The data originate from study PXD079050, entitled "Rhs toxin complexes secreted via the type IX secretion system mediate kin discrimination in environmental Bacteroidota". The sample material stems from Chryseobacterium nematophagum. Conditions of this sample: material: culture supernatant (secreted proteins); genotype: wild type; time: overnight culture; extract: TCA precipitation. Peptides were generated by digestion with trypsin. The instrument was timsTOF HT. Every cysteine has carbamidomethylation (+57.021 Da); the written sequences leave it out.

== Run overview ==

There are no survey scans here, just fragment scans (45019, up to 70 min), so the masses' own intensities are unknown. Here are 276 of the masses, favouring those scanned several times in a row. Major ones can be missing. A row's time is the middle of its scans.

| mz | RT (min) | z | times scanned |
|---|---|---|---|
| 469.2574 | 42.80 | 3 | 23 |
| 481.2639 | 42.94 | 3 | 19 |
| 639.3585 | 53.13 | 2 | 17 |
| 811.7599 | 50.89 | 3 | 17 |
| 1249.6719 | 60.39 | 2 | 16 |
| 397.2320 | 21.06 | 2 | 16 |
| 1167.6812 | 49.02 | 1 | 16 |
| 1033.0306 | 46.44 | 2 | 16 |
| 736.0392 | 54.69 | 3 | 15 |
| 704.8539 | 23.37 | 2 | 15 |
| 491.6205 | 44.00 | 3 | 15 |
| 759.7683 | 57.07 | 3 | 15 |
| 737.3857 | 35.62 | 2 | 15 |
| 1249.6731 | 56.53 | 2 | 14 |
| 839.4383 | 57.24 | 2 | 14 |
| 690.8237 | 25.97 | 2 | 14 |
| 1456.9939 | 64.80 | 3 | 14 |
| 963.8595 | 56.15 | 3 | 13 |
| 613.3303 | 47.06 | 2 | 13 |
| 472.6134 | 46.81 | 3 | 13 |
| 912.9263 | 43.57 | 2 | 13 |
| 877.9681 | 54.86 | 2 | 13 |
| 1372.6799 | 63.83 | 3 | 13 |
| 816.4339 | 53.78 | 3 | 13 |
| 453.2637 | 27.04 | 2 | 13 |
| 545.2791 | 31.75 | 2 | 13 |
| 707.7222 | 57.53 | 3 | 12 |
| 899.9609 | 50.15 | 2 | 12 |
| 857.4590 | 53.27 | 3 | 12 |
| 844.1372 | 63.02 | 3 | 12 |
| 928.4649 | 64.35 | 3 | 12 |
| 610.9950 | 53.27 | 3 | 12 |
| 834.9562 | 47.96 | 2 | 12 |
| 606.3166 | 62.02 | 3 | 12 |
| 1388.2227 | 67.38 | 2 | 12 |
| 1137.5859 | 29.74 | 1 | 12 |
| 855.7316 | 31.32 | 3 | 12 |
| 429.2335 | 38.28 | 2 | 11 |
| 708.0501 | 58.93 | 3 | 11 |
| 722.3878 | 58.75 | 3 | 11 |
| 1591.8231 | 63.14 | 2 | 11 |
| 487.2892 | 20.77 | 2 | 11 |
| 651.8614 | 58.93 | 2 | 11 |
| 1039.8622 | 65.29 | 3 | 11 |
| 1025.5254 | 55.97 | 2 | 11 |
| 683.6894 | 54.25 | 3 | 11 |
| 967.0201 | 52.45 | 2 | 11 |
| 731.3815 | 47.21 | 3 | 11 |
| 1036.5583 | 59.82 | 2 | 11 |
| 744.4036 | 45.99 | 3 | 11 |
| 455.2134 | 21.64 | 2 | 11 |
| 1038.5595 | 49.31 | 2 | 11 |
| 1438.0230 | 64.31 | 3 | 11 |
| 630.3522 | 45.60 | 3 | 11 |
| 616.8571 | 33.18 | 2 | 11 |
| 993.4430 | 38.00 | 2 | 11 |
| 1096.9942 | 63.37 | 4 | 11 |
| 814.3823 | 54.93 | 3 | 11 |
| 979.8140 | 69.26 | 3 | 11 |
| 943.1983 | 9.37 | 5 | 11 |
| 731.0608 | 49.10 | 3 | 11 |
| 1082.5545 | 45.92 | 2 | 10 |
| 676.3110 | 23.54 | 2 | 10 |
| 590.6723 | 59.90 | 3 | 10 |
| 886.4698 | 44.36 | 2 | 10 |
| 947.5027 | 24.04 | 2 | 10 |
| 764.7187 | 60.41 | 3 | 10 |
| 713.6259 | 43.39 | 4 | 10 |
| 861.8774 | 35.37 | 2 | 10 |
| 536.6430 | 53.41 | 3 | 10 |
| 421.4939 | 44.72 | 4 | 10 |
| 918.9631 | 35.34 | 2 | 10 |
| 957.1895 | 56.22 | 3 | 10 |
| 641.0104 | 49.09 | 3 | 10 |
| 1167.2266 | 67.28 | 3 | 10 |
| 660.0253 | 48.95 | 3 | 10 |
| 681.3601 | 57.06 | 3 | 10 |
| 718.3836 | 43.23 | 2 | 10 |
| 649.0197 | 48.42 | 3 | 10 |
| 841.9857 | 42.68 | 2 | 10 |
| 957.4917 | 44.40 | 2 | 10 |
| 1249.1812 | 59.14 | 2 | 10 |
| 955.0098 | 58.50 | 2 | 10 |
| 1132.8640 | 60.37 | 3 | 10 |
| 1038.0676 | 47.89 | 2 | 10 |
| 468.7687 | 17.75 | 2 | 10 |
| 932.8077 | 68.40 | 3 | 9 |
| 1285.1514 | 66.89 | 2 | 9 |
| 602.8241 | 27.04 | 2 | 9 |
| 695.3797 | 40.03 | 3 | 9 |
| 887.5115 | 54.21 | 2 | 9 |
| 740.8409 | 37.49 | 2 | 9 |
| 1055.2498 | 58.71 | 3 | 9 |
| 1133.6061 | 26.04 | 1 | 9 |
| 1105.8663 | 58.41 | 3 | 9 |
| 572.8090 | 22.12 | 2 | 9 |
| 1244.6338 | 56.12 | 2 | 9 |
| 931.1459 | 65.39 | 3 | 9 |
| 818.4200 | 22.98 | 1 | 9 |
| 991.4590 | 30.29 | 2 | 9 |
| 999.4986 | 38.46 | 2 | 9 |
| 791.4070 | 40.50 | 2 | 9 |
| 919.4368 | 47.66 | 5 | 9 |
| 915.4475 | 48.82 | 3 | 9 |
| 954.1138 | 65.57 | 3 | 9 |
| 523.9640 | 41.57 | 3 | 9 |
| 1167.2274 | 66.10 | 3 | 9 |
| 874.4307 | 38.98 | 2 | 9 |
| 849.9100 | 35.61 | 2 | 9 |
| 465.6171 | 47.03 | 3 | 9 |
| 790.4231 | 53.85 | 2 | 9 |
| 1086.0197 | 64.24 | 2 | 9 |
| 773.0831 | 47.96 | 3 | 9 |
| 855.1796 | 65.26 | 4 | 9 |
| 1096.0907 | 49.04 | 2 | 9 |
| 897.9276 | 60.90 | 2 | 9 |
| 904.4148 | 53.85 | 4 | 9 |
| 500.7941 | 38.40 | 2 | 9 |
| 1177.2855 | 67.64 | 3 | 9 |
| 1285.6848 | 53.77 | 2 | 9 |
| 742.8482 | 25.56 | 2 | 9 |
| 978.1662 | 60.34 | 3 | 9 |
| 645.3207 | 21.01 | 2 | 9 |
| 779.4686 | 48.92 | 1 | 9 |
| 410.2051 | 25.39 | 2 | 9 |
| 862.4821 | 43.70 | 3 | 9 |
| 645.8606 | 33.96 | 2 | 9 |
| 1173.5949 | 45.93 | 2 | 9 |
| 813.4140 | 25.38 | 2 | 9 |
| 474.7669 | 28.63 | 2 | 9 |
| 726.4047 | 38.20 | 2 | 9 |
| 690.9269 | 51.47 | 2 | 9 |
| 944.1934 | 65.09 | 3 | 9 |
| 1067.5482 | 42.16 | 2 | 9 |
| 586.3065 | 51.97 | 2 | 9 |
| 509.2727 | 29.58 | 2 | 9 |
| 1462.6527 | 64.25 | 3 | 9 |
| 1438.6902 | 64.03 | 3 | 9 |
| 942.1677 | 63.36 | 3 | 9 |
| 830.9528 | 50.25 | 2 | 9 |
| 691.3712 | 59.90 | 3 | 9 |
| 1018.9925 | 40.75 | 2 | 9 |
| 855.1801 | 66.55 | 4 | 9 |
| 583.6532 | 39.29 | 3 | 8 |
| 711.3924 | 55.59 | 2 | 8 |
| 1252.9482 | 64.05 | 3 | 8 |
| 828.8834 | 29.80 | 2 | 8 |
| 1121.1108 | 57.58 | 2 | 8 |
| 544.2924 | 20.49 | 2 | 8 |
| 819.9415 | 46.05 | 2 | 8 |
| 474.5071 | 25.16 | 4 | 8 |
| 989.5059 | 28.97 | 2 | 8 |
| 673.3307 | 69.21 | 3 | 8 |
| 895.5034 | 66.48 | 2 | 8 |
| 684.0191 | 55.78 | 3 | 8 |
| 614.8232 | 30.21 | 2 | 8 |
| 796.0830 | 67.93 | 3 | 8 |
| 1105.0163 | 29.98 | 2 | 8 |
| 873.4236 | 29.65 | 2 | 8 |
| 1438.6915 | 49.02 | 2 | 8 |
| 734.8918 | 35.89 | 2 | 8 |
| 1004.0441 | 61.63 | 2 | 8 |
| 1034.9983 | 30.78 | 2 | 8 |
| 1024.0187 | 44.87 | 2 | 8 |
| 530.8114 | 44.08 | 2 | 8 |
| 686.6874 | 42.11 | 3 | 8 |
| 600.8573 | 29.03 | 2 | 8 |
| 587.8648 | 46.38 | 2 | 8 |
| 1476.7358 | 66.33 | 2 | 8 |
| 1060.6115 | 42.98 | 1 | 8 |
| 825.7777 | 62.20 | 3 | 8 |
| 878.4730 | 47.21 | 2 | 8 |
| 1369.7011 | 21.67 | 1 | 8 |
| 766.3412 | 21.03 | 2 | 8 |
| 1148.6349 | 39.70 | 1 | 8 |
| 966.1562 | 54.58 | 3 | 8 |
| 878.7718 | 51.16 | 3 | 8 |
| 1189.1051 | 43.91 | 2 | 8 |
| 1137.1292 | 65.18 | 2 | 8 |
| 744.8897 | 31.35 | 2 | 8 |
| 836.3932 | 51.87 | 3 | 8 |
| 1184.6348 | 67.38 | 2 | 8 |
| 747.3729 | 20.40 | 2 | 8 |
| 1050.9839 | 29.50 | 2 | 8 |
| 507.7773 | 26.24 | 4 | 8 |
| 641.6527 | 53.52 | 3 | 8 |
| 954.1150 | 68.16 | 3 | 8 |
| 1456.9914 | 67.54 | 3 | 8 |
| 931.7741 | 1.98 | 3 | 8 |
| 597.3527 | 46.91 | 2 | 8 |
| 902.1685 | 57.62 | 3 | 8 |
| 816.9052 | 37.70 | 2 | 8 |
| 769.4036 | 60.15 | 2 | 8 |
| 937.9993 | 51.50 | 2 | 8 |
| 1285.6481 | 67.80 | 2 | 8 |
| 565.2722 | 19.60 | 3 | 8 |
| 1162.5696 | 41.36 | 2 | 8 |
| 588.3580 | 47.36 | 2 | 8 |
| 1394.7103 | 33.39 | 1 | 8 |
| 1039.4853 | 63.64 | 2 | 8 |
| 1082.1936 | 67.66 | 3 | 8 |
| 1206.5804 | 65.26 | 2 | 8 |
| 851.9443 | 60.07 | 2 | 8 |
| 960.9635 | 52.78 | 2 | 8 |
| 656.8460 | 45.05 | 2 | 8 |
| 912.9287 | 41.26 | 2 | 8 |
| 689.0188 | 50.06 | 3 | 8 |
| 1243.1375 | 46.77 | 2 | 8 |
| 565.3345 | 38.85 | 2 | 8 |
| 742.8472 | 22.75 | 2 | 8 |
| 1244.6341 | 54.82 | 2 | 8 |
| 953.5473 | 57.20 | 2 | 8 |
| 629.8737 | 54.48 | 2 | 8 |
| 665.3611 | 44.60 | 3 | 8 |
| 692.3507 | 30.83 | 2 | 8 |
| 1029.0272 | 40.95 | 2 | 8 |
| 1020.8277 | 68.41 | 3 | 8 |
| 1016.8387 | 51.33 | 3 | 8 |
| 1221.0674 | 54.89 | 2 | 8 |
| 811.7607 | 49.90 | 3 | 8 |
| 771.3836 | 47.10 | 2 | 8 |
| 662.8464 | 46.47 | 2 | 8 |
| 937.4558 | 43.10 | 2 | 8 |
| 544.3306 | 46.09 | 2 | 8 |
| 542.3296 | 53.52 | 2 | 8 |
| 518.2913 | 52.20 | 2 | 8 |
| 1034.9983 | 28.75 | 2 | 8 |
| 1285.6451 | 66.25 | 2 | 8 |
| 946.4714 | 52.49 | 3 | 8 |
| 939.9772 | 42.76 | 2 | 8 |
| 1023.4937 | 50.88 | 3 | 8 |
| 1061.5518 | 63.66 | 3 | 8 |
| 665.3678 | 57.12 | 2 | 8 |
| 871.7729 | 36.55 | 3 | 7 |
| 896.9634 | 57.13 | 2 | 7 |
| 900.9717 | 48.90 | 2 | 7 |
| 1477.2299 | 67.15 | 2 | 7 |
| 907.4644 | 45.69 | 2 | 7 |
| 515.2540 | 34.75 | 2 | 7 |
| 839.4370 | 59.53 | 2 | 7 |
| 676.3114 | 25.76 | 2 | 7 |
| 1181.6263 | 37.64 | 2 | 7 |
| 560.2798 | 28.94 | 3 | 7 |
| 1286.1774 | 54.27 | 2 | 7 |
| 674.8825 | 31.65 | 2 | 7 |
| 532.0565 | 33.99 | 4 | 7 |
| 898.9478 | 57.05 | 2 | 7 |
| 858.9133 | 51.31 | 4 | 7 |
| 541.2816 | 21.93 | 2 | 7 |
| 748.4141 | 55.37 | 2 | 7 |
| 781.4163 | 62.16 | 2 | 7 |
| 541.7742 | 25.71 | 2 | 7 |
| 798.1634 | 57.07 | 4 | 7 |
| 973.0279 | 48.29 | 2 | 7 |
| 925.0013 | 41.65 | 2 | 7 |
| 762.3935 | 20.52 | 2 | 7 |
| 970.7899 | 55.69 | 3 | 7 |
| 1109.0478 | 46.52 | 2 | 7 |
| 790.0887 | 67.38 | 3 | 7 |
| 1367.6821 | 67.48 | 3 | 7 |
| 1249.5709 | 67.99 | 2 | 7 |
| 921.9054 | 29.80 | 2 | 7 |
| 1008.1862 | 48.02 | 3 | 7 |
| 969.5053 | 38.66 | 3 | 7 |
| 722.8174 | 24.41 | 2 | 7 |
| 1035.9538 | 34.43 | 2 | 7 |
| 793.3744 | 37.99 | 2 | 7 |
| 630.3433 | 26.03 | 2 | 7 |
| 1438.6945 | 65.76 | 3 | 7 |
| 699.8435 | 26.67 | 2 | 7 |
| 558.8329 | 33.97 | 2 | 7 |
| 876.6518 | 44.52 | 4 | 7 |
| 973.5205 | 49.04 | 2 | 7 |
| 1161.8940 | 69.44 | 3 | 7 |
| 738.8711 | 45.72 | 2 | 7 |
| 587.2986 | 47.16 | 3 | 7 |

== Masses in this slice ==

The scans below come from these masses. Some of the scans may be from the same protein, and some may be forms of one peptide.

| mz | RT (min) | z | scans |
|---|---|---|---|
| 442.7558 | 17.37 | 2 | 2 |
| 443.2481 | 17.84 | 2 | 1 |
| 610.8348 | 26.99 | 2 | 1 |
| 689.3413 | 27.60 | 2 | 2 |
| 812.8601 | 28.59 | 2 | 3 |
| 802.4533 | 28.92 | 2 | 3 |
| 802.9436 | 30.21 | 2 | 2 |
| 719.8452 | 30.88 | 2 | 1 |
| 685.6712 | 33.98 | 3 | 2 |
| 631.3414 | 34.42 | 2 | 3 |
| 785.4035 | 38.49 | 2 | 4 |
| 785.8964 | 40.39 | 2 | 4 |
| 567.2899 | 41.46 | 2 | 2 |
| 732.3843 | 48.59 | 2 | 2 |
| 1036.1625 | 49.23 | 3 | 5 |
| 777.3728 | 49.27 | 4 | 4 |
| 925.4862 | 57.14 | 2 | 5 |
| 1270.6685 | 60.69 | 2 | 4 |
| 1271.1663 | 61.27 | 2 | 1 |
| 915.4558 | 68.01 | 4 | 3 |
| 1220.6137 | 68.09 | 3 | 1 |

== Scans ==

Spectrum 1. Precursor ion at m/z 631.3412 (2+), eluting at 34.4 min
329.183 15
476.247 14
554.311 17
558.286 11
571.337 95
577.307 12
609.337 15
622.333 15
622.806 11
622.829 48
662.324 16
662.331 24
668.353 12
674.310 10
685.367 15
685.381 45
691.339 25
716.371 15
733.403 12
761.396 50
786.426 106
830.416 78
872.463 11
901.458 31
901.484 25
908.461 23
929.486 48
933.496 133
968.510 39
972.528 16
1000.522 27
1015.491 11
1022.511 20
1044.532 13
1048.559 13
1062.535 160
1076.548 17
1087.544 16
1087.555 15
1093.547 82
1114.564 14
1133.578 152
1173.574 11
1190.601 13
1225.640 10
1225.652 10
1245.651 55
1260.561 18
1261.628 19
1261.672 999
Putative IDs:
1. KAEFTNPWIR (99%)
Fragment assignments:
571.337: y4
685.381: y5
786.426: y6
933.496: y7
1062.535: y8
1133.578: y9
329.183: b3
476.247: b4
577.307: b5
691.339: b6
1087.555: b9
554.311: y4-17
668.353: y5-17
1044.532: y8-18
558.286: y9-18^2+
674.310: b6-17
622.333: precursor-18^2+
622.829: precursor-17^2+
1261.672: precursor

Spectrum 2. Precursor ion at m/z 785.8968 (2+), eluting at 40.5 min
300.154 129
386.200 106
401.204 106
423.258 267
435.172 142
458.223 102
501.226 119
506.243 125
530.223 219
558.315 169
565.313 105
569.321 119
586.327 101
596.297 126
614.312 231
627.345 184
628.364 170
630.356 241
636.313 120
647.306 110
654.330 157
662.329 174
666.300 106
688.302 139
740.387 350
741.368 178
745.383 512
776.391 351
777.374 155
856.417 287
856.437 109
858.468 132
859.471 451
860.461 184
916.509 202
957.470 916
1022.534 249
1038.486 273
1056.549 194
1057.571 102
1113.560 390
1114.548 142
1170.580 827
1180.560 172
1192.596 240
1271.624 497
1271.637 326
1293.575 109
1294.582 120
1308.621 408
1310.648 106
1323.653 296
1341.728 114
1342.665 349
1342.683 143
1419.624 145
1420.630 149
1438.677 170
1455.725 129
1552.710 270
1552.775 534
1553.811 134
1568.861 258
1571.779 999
Putative IDs:
1. IDATGGVTNN(deam)GFYLK (90%)
2. IDATGGVTN(deam)NGFYLK (10%)
These differ only in where the modification sits.
Fragment assignments for the first candidate:
423.258: y3
627.345: y5
856.417: y7
957.470: y8
1056.549: y9
1113.560: y10
1170.580: y11
1271.624: y12
636.313: y12^2+
1342.665: y13
300.154: b3
401.204: b4
458.223: b5
614.312: b7
596.297: b7-18
1293.575: b13-18
1294.582: b13-17
777.374: precursor-17^2+

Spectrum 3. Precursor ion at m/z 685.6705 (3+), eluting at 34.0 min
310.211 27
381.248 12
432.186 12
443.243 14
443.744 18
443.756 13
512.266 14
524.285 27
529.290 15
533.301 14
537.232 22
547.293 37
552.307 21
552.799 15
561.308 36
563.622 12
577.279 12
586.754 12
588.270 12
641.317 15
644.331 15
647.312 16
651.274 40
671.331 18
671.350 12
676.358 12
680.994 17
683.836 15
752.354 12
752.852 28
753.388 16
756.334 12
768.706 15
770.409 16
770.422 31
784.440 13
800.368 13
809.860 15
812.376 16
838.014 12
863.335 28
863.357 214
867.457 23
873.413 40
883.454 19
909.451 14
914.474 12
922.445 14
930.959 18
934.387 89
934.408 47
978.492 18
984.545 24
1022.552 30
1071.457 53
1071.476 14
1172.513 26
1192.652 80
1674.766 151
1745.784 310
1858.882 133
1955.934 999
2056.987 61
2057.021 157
Putative IDs:
1. VPLAGNAFITHAPDNCTEK (99%)
Fragment assignments:
537.232: y4
651.274: y5
863.357: y7
432.186: y7^2+
934.387: y8
1071.457: y9
1172.513: y10
586.754: y10^2+
752.354: y13^2+
1674.766: y15
1745.784: y16
873.413: y16^2+
1858.882: y17
1955.934: y18
310.211: b3
381.248: b4
552.307: b6
770.422: b8
984.545: b10
561.308: b11^2+
1192.652: b12
800.368: y14-18^2+
753.388: b8-17
552.799: b11-17^2+
524.285: int PLAGNA

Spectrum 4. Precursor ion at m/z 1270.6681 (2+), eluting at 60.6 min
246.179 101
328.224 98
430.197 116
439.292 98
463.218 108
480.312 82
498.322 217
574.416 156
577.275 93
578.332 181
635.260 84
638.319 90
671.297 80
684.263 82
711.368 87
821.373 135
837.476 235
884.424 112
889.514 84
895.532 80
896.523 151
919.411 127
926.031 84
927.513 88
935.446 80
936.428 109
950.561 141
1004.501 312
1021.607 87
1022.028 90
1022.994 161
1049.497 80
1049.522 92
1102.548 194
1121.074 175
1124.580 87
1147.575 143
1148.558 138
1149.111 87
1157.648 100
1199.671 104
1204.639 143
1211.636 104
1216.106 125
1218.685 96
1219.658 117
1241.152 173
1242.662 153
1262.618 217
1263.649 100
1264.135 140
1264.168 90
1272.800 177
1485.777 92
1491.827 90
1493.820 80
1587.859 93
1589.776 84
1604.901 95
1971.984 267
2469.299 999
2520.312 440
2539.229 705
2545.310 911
Putative IDs:
1. AVNTSTDFVIQLDNAIKNSYVVK selected as M+1 (50%)
2. AVN(deam)TSTDFVIQLDNAIKNSYVVK (30%)
Deamidation and a 13C precursor both add about 1 Da.
Fragment assignments for the first candidate:
246.179: y2
837.476: y7
950.561: y8
1021.607: y9
1491.827: y13
1604.901: y14
926.031: y16^2+
935.446: b9
1589.776: b15
1147.575: b21^2+
328.224: y3-17
1587.859: y14-17
671.297: b7-18

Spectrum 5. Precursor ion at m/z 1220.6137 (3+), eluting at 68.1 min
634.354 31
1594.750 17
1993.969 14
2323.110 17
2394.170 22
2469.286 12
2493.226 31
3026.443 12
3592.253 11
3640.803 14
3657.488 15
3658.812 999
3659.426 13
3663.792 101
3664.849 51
Putative IDs:
1. VTVNGVSQEVSHSHASNFLESIAVGDFNVPAGYVK selected as M+1 (35%)
2. VTVNGVSQEVSHSHASNFLESIAVGDFN(deam)VPAGYVK (25%)
Deamidation and a 13C precursor both add about 1 Da.
Fragment assignments for the first candidate:
634.354: y6
1993.969: b19
2323.110: b22
2394.170: b23
2493.226: b24
3658.812: precursor

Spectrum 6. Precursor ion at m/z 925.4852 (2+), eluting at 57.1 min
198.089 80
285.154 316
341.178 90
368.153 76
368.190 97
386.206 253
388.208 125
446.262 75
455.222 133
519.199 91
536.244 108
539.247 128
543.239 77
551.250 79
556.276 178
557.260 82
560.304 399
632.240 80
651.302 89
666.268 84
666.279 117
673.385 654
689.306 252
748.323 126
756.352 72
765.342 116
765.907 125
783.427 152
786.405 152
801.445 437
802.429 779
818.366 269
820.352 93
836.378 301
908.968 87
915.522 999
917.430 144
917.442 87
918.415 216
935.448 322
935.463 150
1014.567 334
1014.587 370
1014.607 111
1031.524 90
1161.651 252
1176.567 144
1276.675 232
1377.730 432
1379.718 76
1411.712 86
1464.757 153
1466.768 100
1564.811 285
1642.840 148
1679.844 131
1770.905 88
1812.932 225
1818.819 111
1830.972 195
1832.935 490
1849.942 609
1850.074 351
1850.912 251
Putative IDs:
1. AVNTSTDFVIQ(deam)LDNAIK (95%)
Fragment assignments:
560.304: y5
673.385: y6
802.429: y7
915.522: y8
1014.587: y9
1161.651: y10
1276.675: y11
1377.730: y12
1464.757: y13
1679.844: y15
285.154: b3
386.206: b4
689.306: b7
836.378: b8
935.448: b9
368.190: b4-18
455.222: b5-18
556.276: b6-18
557.260: b6-17
818.366: b8-18
917.442: b9-18
918.415: b9-17
1849.942: precursor

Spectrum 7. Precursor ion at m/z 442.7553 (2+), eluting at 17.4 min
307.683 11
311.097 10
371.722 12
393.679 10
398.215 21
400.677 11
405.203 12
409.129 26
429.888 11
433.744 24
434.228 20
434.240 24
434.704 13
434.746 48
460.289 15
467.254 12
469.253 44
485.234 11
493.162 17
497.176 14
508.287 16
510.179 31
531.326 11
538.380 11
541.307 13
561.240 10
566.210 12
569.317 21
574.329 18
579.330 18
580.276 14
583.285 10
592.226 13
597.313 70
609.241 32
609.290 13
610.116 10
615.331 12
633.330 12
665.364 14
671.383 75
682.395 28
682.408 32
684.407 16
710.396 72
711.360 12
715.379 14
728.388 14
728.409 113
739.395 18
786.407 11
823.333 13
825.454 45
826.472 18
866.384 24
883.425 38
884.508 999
Putative IDs:
1. RGPSAQLR (99%)
Fragment assignments:
574.329: y5
671.383: y6
728.409: y7
398.215: b4
469.253: b5
597.313: b6
710.396: b7
580.276: b6-17
569.317: a6
434.240: precursor-17^2+
884.508: precursor

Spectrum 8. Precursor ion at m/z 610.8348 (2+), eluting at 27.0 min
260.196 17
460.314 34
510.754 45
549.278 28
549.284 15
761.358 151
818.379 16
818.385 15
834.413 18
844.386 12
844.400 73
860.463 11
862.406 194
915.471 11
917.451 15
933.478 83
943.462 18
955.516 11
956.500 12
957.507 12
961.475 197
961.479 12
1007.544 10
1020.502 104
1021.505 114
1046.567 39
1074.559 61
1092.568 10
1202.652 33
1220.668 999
Putative IDs:
1. GRFTSPDTVIK (99%)
Fragment assignments:
260.196: y2
460.314: y4
1007.544: y9
549.278: b5
761.358: b7
862.406: b8
961.475: b9
1074.559: b10
844.400: b8-18
943.462: b9-18
834.413: a8
933.478: a9
1046.567: a10
1220.668: precursor

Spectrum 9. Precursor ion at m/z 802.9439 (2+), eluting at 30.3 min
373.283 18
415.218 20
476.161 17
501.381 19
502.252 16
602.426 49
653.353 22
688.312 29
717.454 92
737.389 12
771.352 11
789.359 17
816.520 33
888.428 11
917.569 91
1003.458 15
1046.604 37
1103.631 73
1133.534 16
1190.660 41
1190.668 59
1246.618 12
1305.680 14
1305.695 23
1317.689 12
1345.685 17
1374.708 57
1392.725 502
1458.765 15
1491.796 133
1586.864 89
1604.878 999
Putative IDs:
1. IVSDSGETVN(deam)TKILK (99%)
Fragment assignments:
373.283: y3
501.381: y4
602.426: y5
717.454: y6
816.520: y7
917.569: y8
1046.604: y9
1103.631: y10
1190.660: y11
1305.695: y12
653.353: y12^2+
1392.725: y13
1491.796: y14
415.218: b4
502.252: b5
688.312: b7
789.359: b8
888.428: b9
1003.458: b10
1345.685: b13
1458.765: b14
1374.708: y13-18
737.389: y14-18^2+
771.352: b8-18
1317.689: a13
1604.878: precursor

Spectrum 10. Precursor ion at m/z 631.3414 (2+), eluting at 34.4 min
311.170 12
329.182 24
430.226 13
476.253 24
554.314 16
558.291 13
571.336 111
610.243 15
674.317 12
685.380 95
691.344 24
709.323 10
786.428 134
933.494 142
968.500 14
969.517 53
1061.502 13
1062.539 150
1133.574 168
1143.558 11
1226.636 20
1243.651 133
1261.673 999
The same precursor as scan 1 and at about the same time. Shared peaks include that scan's b4, b6, y4, y5, y6, y7, y8 and y9.
Putative IDs:
1. KAEFTNPWIR (99%)
Fragment assignments:
571.336: y4
685.380: y5
786.428: y6
933.494: y7
1062.539: y8
1133.574: y9
329.182: b3
476.253: b4
691.344: b6
554.314: y4-17
558.291: y9-18^2+
311.170: b3-18
674.317: b6-17
1261.673: precursor

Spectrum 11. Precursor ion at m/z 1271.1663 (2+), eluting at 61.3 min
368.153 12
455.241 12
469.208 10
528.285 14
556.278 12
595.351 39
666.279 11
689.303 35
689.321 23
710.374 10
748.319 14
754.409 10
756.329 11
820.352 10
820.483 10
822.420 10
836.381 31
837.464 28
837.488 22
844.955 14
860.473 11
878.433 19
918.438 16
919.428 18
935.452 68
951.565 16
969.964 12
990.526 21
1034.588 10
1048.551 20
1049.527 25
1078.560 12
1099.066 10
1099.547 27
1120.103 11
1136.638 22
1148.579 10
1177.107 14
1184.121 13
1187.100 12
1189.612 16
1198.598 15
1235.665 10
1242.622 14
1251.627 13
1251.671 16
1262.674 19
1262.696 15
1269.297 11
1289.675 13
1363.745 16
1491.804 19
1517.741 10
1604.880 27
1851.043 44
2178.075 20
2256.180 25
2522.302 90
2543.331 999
Putative IDs:
1. AVNTSTDFVIQLDNAIKN(deam)SYVVK selected as M+1 (80%)
2. AVNTSTDFVIQ(deam)LDNAIKN(deam)SYVVK (5%)
Deamidation and a 13C precursor both add about 1 Da.
Fragment assignments for the first candidate:
595.351: y5
710.374: y6
951.565: y8
1136.638: y10
1251.671: y11
2256.180: y20
689.303: b7
836.381: b8
935.452: b9
1048.551: b10
1289.675: b12
1120.103: y20-17^2+
1177.107: y21-17^2+
556.278: b6-18
918.438: b9-17
2178.075: b20-18

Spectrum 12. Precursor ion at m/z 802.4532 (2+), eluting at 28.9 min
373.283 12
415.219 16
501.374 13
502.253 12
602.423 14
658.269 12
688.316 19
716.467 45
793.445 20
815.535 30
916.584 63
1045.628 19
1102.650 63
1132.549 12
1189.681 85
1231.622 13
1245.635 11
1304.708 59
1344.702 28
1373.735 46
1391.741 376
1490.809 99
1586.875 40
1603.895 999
Relative to scan 9, the neutral mass is about 0.98 Da lighter. The peaks in common include scan 9's b4, b5, b7, y3, y4 and y5. Shifted by that mass: that scan's b13 to 1344.702, y6 to 716.467, y7 to 815.535, y8 to 916.584, y9 to 1045.628.
Putative IDs:
1. IVSDSGETVNTKILK (99%)
Fragment assignments:
373.283: y3
501.374: y4
602.423: y5
716.467: y6
815.535: y7
916.584: y8
1045.628: y9
1102.650: y10
1189.681: y11
1304.708: y12
1391.741: y13
1490.809: y14
415.219: b4
502.253: b5
688.316: b7
1231.622: b12
1344.702: b13
1373.735: y13-18
793.445: precursor-18^2+
1603.895: precursor

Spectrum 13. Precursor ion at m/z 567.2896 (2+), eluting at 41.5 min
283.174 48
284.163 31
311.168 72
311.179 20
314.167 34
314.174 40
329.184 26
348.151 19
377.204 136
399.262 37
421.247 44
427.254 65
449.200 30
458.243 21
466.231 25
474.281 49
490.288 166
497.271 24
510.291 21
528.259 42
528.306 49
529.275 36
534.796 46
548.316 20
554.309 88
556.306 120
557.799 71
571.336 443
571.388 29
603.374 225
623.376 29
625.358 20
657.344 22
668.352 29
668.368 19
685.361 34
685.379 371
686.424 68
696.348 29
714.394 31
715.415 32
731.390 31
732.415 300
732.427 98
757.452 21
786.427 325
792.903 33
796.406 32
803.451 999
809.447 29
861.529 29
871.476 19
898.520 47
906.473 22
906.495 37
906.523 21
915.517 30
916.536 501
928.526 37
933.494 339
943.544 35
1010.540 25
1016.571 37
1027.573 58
Compared with scan 1, the neutral mass is about 128.10 Da lighter. Recurring here: that scan's y4, y5, y6 and y7. Shifted by that mass: that scan's b4 to 348.151 (b3 here), b5 to 449.200 (b4 here).
Putative IDs:
1. AEFTNPWIR (99%)
Fragment assignments:
474.281: y3
571.336: y4
685.379: y5
786.427: y6
933.494: y7
348.151: b3
449.200: b4
554.309: y4-17
668.352: y5-17
458.243: y7-18^2+

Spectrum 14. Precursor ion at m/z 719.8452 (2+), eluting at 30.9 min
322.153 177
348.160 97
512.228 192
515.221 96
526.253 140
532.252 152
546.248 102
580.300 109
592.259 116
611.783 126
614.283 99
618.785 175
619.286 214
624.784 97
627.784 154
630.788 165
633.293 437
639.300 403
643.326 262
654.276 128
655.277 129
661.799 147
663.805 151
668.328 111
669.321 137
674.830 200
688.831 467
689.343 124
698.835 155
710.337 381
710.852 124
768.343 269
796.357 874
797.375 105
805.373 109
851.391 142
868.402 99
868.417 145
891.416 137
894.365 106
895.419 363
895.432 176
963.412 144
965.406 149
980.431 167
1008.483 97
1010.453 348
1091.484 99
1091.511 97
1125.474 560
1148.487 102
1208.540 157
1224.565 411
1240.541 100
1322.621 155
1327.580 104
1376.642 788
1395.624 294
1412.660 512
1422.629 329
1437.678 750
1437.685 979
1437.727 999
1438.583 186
Putative IDs:
1. LTVDDVYTNNQ(deam)R (70%)
2. LTVDDVYTN(deam)NQR (15%)
3. LTVDDVYTNN(deam)QR (10%)
These differ only in where the modification sits.
Fragment assignments for the first candidate:
532.252: y4
633.293: y5
796.357: y6
895.432: y7
1010.453: y8
1125.474: y9
1224.565: y10
643.326: b6
515.221: y4-17
526.253: b5-18
710.852: precursor-18^2+

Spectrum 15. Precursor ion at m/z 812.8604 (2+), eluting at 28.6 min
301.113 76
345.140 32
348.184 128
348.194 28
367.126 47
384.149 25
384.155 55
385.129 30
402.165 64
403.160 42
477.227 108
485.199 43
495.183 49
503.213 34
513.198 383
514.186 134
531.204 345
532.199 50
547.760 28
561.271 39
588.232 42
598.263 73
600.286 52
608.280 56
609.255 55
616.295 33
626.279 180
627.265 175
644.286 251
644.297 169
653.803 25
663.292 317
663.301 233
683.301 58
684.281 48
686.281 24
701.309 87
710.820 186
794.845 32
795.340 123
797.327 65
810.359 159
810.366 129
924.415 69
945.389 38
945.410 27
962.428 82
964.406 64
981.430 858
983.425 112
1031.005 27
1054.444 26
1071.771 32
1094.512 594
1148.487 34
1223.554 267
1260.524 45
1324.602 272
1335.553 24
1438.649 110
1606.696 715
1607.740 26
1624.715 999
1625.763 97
Putative IDs:
1. GENTEIGNFGEEGSGK (99%)
Fragment assignments:
348.184: y4
477.227: y5
663.292: y7
810.366: y8
924.415: y9
981.430: y10
1094.512: y11
547.760: y11^2+
1223.554: y12
1324.602: y13
1438.649: y14
301.113: b3
402.165: b4
531.204: b5
644.286: b6
701.309: b7
962.428: b9
1148.487: b11
964.406: y10-17
653.803: y13-18^2+
710.820: y14-18^2+
384.149: b4-18
385.129: b4-17
513.198: b5-18
514.186: b5-17
626.279: b6-18
627.265: b6-17
683.301: b7-18
684.281: b7-17
797.327: b8-18
945.389: b9-17
1260.524: b12-17
503.213: a5
616.295: a6
1624.715: precursor
345.140: int ENT

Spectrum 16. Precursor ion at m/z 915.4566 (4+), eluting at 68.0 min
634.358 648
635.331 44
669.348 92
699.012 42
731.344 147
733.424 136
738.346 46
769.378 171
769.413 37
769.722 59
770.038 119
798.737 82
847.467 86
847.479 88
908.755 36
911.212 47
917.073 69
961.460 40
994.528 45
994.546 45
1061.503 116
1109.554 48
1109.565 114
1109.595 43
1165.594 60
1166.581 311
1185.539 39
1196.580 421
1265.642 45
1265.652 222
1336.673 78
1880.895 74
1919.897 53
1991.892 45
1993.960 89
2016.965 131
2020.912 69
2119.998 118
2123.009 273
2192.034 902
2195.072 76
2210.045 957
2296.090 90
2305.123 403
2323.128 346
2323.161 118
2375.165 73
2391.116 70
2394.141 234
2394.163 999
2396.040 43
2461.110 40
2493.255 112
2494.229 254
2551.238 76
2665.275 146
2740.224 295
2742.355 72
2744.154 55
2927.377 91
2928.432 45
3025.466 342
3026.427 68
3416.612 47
Putative IDs:
1. VTVNGVSQEVSHSHASNFLESIAVGDFNVPAGYVK (90%)
Fragment assignments:
634.358: y6
733.424: y7
847.467: y8
994.528: y9
1109.565: y10
1166.581: y11
1265.652: y12
1336.673: y13
731.344: b14^2+
1880.895: b18
1993.960: b19
2123.009: b20
2210.045: b21
2323.128: b22
2394.163: b23
798.737: b23^3+
2493.255: b24
2665.275: b26
3025.466: b29
2192.034: b21-18
2305.123: b22-18
911.212: precursor-17^4+

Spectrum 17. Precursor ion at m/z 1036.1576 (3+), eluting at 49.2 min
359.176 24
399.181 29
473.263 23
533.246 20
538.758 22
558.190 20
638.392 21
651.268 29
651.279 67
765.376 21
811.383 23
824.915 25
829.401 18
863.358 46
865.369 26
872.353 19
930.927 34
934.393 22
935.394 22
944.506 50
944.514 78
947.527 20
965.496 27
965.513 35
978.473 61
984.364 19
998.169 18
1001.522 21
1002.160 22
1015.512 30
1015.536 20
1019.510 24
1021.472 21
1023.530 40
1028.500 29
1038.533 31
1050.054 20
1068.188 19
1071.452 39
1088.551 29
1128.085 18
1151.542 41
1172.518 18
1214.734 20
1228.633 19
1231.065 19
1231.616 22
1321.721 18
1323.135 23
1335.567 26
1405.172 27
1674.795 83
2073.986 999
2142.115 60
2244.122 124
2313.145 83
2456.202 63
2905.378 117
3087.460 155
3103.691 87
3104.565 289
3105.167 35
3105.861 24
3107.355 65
Relative to scan 3, the neutral mass is about 1051.46 Da heavier. The peaks in common include scan 3's y5, y7, y8, y9 and y10. Shifted by that mass: that scan's b12 to 2244.122 (b21 here).
Putative IDs:
1. SNPFSDFEKVPLAGNAFITHAPDNCTEK (90%)
Fragment assignments:
651.279: y5
863.358: y7
934.393: y8
1071.452: y9
1172.518: y10
978.473: y18^2+
2905.378: y26
533.246: b5
1151.542: b10
1674.795: b16
2244.122: b21
2456.202: b23
829.401: b16-17^2+
359.176: int NPF
935.394: y8 iso1

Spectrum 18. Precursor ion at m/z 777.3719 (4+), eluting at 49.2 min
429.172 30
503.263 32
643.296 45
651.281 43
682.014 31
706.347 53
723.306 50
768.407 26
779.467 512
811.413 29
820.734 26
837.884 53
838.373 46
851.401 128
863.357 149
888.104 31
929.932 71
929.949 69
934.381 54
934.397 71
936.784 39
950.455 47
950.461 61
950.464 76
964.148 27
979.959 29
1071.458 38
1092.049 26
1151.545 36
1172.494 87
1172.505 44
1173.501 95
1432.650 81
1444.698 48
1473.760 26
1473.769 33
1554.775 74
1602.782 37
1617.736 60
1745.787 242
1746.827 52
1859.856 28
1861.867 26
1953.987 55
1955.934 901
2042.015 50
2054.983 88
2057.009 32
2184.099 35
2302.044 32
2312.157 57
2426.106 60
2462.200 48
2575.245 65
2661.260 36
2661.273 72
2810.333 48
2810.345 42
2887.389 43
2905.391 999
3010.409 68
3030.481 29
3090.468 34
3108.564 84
The same neutral mass as scan 17, in a different charge state and at about the same time. The peaks in common include that scan's b10, y5, y7, y8, y9, y10 and y26.
Putative IDs:
1. SNPFSDFEKVPLAGNAFITHAPDNCTEK (99%)
Fragment assignments:
651.281: y5
863.357: y7
934.397: y8
1071.458: y9
1172.505: y10
643.296: y11^2+
1432.650: y12
1617.736: y14
837.884: y15^2+
1745.787: y16
929.949: y17^2+
1955.934: y18
2054.983: y19
1092.049: y20^2+
2312.157: y21
2661.260: y24
936.784: y25^3+
2905.391: y26
1151.545: b10
2887.389: y26-18
1444.698: y26-17^2+
429.172: b4-17

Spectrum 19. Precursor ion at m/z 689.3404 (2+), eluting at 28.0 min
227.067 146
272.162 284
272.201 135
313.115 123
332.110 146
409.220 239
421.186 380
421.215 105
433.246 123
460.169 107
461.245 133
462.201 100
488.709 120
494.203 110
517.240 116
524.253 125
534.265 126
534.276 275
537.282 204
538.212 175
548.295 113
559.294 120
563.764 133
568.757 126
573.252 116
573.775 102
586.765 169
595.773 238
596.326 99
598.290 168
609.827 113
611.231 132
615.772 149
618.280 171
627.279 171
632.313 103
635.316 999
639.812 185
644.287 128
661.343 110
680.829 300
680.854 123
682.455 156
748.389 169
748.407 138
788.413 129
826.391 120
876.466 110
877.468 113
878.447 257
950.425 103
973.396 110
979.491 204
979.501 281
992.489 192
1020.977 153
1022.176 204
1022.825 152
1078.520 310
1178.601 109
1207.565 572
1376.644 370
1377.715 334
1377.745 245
Putative IDs:
1. VAESDQLTLNCK (99%)
Fragment assignments:
421.186: y3
534.265: y4
635.316: y5
748.407: y6
876.466: y7
1078.520: y9
1207.565: y10
639.812: y11^2+
517.240: y4-17
618.280: y5-17
595.773: y10-17^2+
826.391: b8-18
272.162: a3
680.829: precursor-17^2+
332.110: int ESD
460.169: int ESDQ
877.468: y7 iso1
Apparently also in the isolation window: SLAQTNNIQAYR (2+, m/z 689.86): y3 409.220, y4 537.282, y7 878.447, y8 979.501, y10 1178.601

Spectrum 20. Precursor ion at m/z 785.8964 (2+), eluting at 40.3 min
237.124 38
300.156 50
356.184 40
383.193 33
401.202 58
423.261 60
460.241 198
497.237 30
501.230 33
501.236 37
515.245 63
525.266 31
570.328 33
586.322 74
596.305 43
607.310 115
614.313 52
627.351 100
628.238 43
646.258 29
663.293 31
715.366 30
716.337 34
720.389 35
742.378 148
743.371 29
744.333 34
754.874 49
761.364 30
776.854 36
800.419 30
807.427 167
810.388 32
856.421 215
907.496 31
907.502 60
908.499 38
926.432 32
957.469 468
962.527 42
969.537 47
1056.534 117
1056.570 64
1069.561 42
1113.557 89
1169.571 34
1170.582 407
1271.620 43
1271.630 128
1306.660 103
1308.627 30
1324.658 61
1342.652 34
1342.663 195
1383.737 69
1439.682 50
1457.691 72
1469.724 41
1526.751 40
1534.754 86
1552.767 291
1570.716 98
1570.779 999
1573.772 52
The same precursor as scan 2 and at about the same time. Recurring here: that scan's y5, y7, y8, y9, y10, y11, y12 and y13.
Putative IDs:
1. IDATGGVTNN(deam)GFYLK (99%)
Fragment assignments:
423.261: y3
570.328: y4
627.351: y5
742.378: y6
856.421: y7
957.469: y8
1056.534: y9
1113.557: y10
1170.582: y11
1271.630: y12
1342.663: y13
1457.691: y14
300.156: b3
401.202: b4
515.245: b6
614.313: b7
715.366: b8
1324.658: y13-18
1439.682: y14-18
383.193: b4-18
497.237: b6-18
596.305: b7-18
586.322: a7
1570.779: precursor

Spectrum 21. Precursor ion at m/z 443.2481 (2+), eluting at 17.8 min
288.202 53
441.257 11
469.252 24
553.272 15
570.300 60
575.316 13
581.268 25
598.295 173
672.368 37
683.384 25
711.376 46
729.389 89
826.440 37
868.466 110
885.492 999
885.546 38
Compared with scan 7, this peptide measures about 0.99 Da heavier. Shared peaks include scan 7's b5. Shifted by that mass: scan 7's b6 to 598.295, b7 to 711.376, y5 to 575.316, y6 to 672.368, y7 to 729.389.
Putative IDs:
1. RGPSAQ(deam)LR (99%)
Fragment assignments:
288.202: y2
575.316: y5
672.368: y6
729.389: y7
469.252: b5
598.295: b6
711.376: b7
581.268: b6-17
441.257: a5
570.300: a6
683.384: a7
885.492: precursor

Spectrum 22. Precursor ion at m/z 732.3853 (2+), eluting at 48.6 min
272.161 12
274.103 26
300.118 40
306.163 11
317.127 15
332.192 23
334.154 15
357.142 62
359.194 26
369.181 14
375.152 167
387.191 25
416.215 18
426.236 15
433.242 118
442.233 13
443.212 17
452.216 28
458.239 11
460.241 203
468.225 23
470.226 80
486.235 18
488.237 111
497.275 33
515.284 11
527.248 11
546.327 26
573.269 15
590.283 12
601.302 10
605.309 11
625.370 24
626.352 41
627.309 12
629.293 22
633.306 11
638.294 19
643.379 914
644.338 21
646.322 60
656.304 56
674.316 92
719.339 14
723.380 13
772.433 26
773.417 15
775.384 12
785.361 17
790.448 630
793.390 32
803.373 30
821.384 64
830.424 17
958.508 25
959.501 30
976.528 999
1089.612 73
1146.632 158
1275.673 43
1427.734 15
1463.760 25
Putative IDs:
1. TSEGIWFPITNAK (99%)
Fragment assignments:
332.192: y3
433.242: y4
546.327: y5
643.379: y6
790.448: y7
976.528: y8
1089.612: y9
1146.632: y10
1275.673: y11
375.152: b4
488.237: b5
674.316: b6
821.384: b7
416.215: y4-17
625.370: y6-18
626.352: y6-17
772.433: y7-18
773.417: y7-17
959.501: y8-17
300.118: b3-18
357.142: b4-18
470.226: b5-18
656.304: b6-18
803.373: b7-18
460.241: a5
646.322: a6
793.390: a7
723.380: precursor-18^2+
1463.760: precursor
274.103: int SEG
306.163: int WF-28
334.154: int WF
387.191: int SEGI
426.236: int PITN
486.235: int EGIW
497.275: int PITNA

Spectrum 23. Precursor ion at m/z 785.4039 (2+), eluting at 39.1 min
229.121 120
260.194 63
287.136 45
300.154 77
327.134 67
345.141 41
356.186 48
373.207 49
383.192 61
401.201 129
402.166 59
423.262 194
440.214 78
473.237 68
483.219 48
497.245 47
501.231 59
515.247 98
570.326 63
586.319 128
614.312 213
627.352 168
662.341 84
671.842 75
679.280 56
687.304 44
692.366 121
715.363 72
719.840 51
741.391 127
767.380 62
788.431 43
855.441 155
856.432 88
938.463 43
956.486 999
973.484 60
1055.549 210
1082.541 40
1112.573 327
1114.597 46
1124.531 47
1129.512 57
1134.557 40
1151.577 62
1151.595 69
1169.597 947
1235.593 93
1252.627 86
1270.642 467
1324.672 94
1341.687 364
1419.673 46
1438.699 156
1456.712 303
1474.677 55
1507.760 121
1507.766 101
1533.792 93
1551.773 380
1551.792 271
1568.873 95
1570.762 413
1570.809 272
Against scan 20, the neutral mass is about 0.98 Da lighter. Recurring here: that scan's b3, b4, b6, b7, b8, y3, y4 and y5. Shifted by that mass: that scan's y6 to 741.391, y7 to 855.441, y8 to 956.486, y9 to 1055.549, y10 to 1112.573.
Putative IDs:
1. IDATGGVTNNGFYLK (99%)
Fragment assignments:
260.194: y2
423.262: y3
570.326: y4
627.352: y5
741.391: y6
855.441: y7
956.486: y8
1055.549: y9
1112.573: y10
1169.597: y11
1270.642: y12
1341.687: y13
1456.712: y14
229.121: b2
300.154: b3
401.201: b4
515.247: b6
614.312: b7
715.363: b8
938.463: y8-18
1151.577: y11-18
1252.627: y12-18
1324.672: y13-17
662.341: y13-18^2+
1438.699: y14-18
719.840: y14-18^2+
383.192: b4-18
440.214: b5-18
497.245: b6-18
1129.512: b12-18
373.207: a4
586.319: a7
287.136: int ATGG
345.141: int DATG

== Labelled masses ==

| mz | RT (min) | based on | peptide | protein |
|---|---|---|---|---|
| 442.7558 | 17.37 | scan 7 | RGPSAQLR | DUF3472 domain-containing protein (A0A3M7LB49) |
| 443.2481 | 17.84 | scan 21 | RGPSAQ(deam)LR | DUF3472 domain-containing protein (A0A3M7LB49) |
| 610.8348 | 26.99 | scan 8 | GRFTSPDTVIK | DUF3472 domain-containing protein (A0A3M7LB49) |
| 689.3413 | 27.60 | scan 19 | VAESDQLTLNCK | DUF3472 domain-containing protein (A0A3M7LB49) |
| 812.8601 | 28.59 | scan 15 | GENTEIGNFGEEGSGK | DUF3472 domain-containing protein (A0A3M7LB49) |
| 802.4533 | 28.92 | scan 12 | IVSDSGETVNTKILK | T9SS C-terminal target domain-containing protein (A0A3M7LCL1) |
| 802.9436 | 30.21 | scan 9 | IVSDSGETVN(deam)TKILK | T9SS C-terminal target domain-containing protein (A0A3M7LCL1) |
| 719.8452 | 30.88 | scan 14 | LTVDDVYTNNQ(deam)R (site uncertain) | DUF3472 domain-containing protein (A0A3M7LB49) |
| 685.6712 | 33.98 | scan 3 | VPLAGNAFITHAPDNCTEK | DUF3472 domain-containing protein (A0A3M7LB49) |
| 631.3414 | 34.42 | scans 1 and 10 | KAEFTNPWIR | DUF3472 domain-containing protein (A0A3M7LB49) |
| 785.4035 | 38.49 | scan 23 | IDATGGVTNNGFYLK | DUF3472 domain-containing protein (A0A3M7LB49) |
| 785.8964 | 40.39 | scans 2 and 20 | IDATGGVTNN(deam)GFYLK | DUF3472 domain-containing protein (A0A3M7LB49) |
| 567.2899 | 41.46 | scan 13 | AEFTNPWIR | DUF3472 domain-containing protein (A0A3M7LB49) |
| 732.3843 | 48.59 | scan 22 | TSEGIWFPITNAK | DUF3472 domain-containing protein (A0A3M7LB49) |
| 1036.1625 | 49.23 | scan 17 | SNPFSDFEKVPLAGNAFITHAPDNCTEK | DUF3472 domain-containing protein (A0A3M7LB49) |
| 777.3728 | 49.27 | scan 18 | SNPFSDFEKVPLAGNAFITHAPDNCTEK | DUF3472 domain-containing protein (A0A3M7LB49) |
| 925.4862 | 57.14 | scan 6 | AVNTSTDFVIQ(deam)LDNAIK | T9SS C-terminal target domain-containing protein (A0A3M7LCL1) |
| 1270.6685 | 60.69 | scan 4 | AVNTSTDFVIQLDNAIKNSYVVK selected as M+1 (uncertain) | T9SS C-terminal target domain-containing protein (A0A3M7LCL1), if the peptide is right |
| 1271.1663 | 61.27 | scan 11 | AVNTSTDFVIQLDNAIKN(deam)SYVVK selected as M+1 (uncertain) | T9SS C-terminal target domain-containing protein (A0A3M7LCL1) |
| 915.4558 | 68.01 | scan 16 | VTVNGVSQEVSHSHASNFLESIAVGDFNVPAGYVK | DUF3472 domain-containing protein (A0A3M7LB49) |
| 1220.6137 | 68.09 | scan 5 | VTVNGVSQEVSHSHASNFLESIAVGDFNVPAGYVK selected as M+1 (only a guess) | DUF3472 domain-containing protein (A0A3M7LB49), if the peptide is right |

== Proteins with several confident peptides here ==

- Scans 1, 2, 3, 7, 8, 10, 13, 14, 15, 16, 17, 18, 19, 20, 21, 22 and 23: 12 peptides of DUF3472 domain-containing protein (D1632_14290, A0A3M7LB49). These scans cover residues 56-83, 117-162, 206-213, 279-306 and 383-432 of its 553 residues. Scan 5 may belong here too.
- Scans 6, 9, 11 and 12: 3 peptides of T9SS C-terminal target domain-containing protein (D1632_04700, A0A3M7LCL1). These scans cover residues 616-653 of its 653 residues. Scan 4 may belong here too.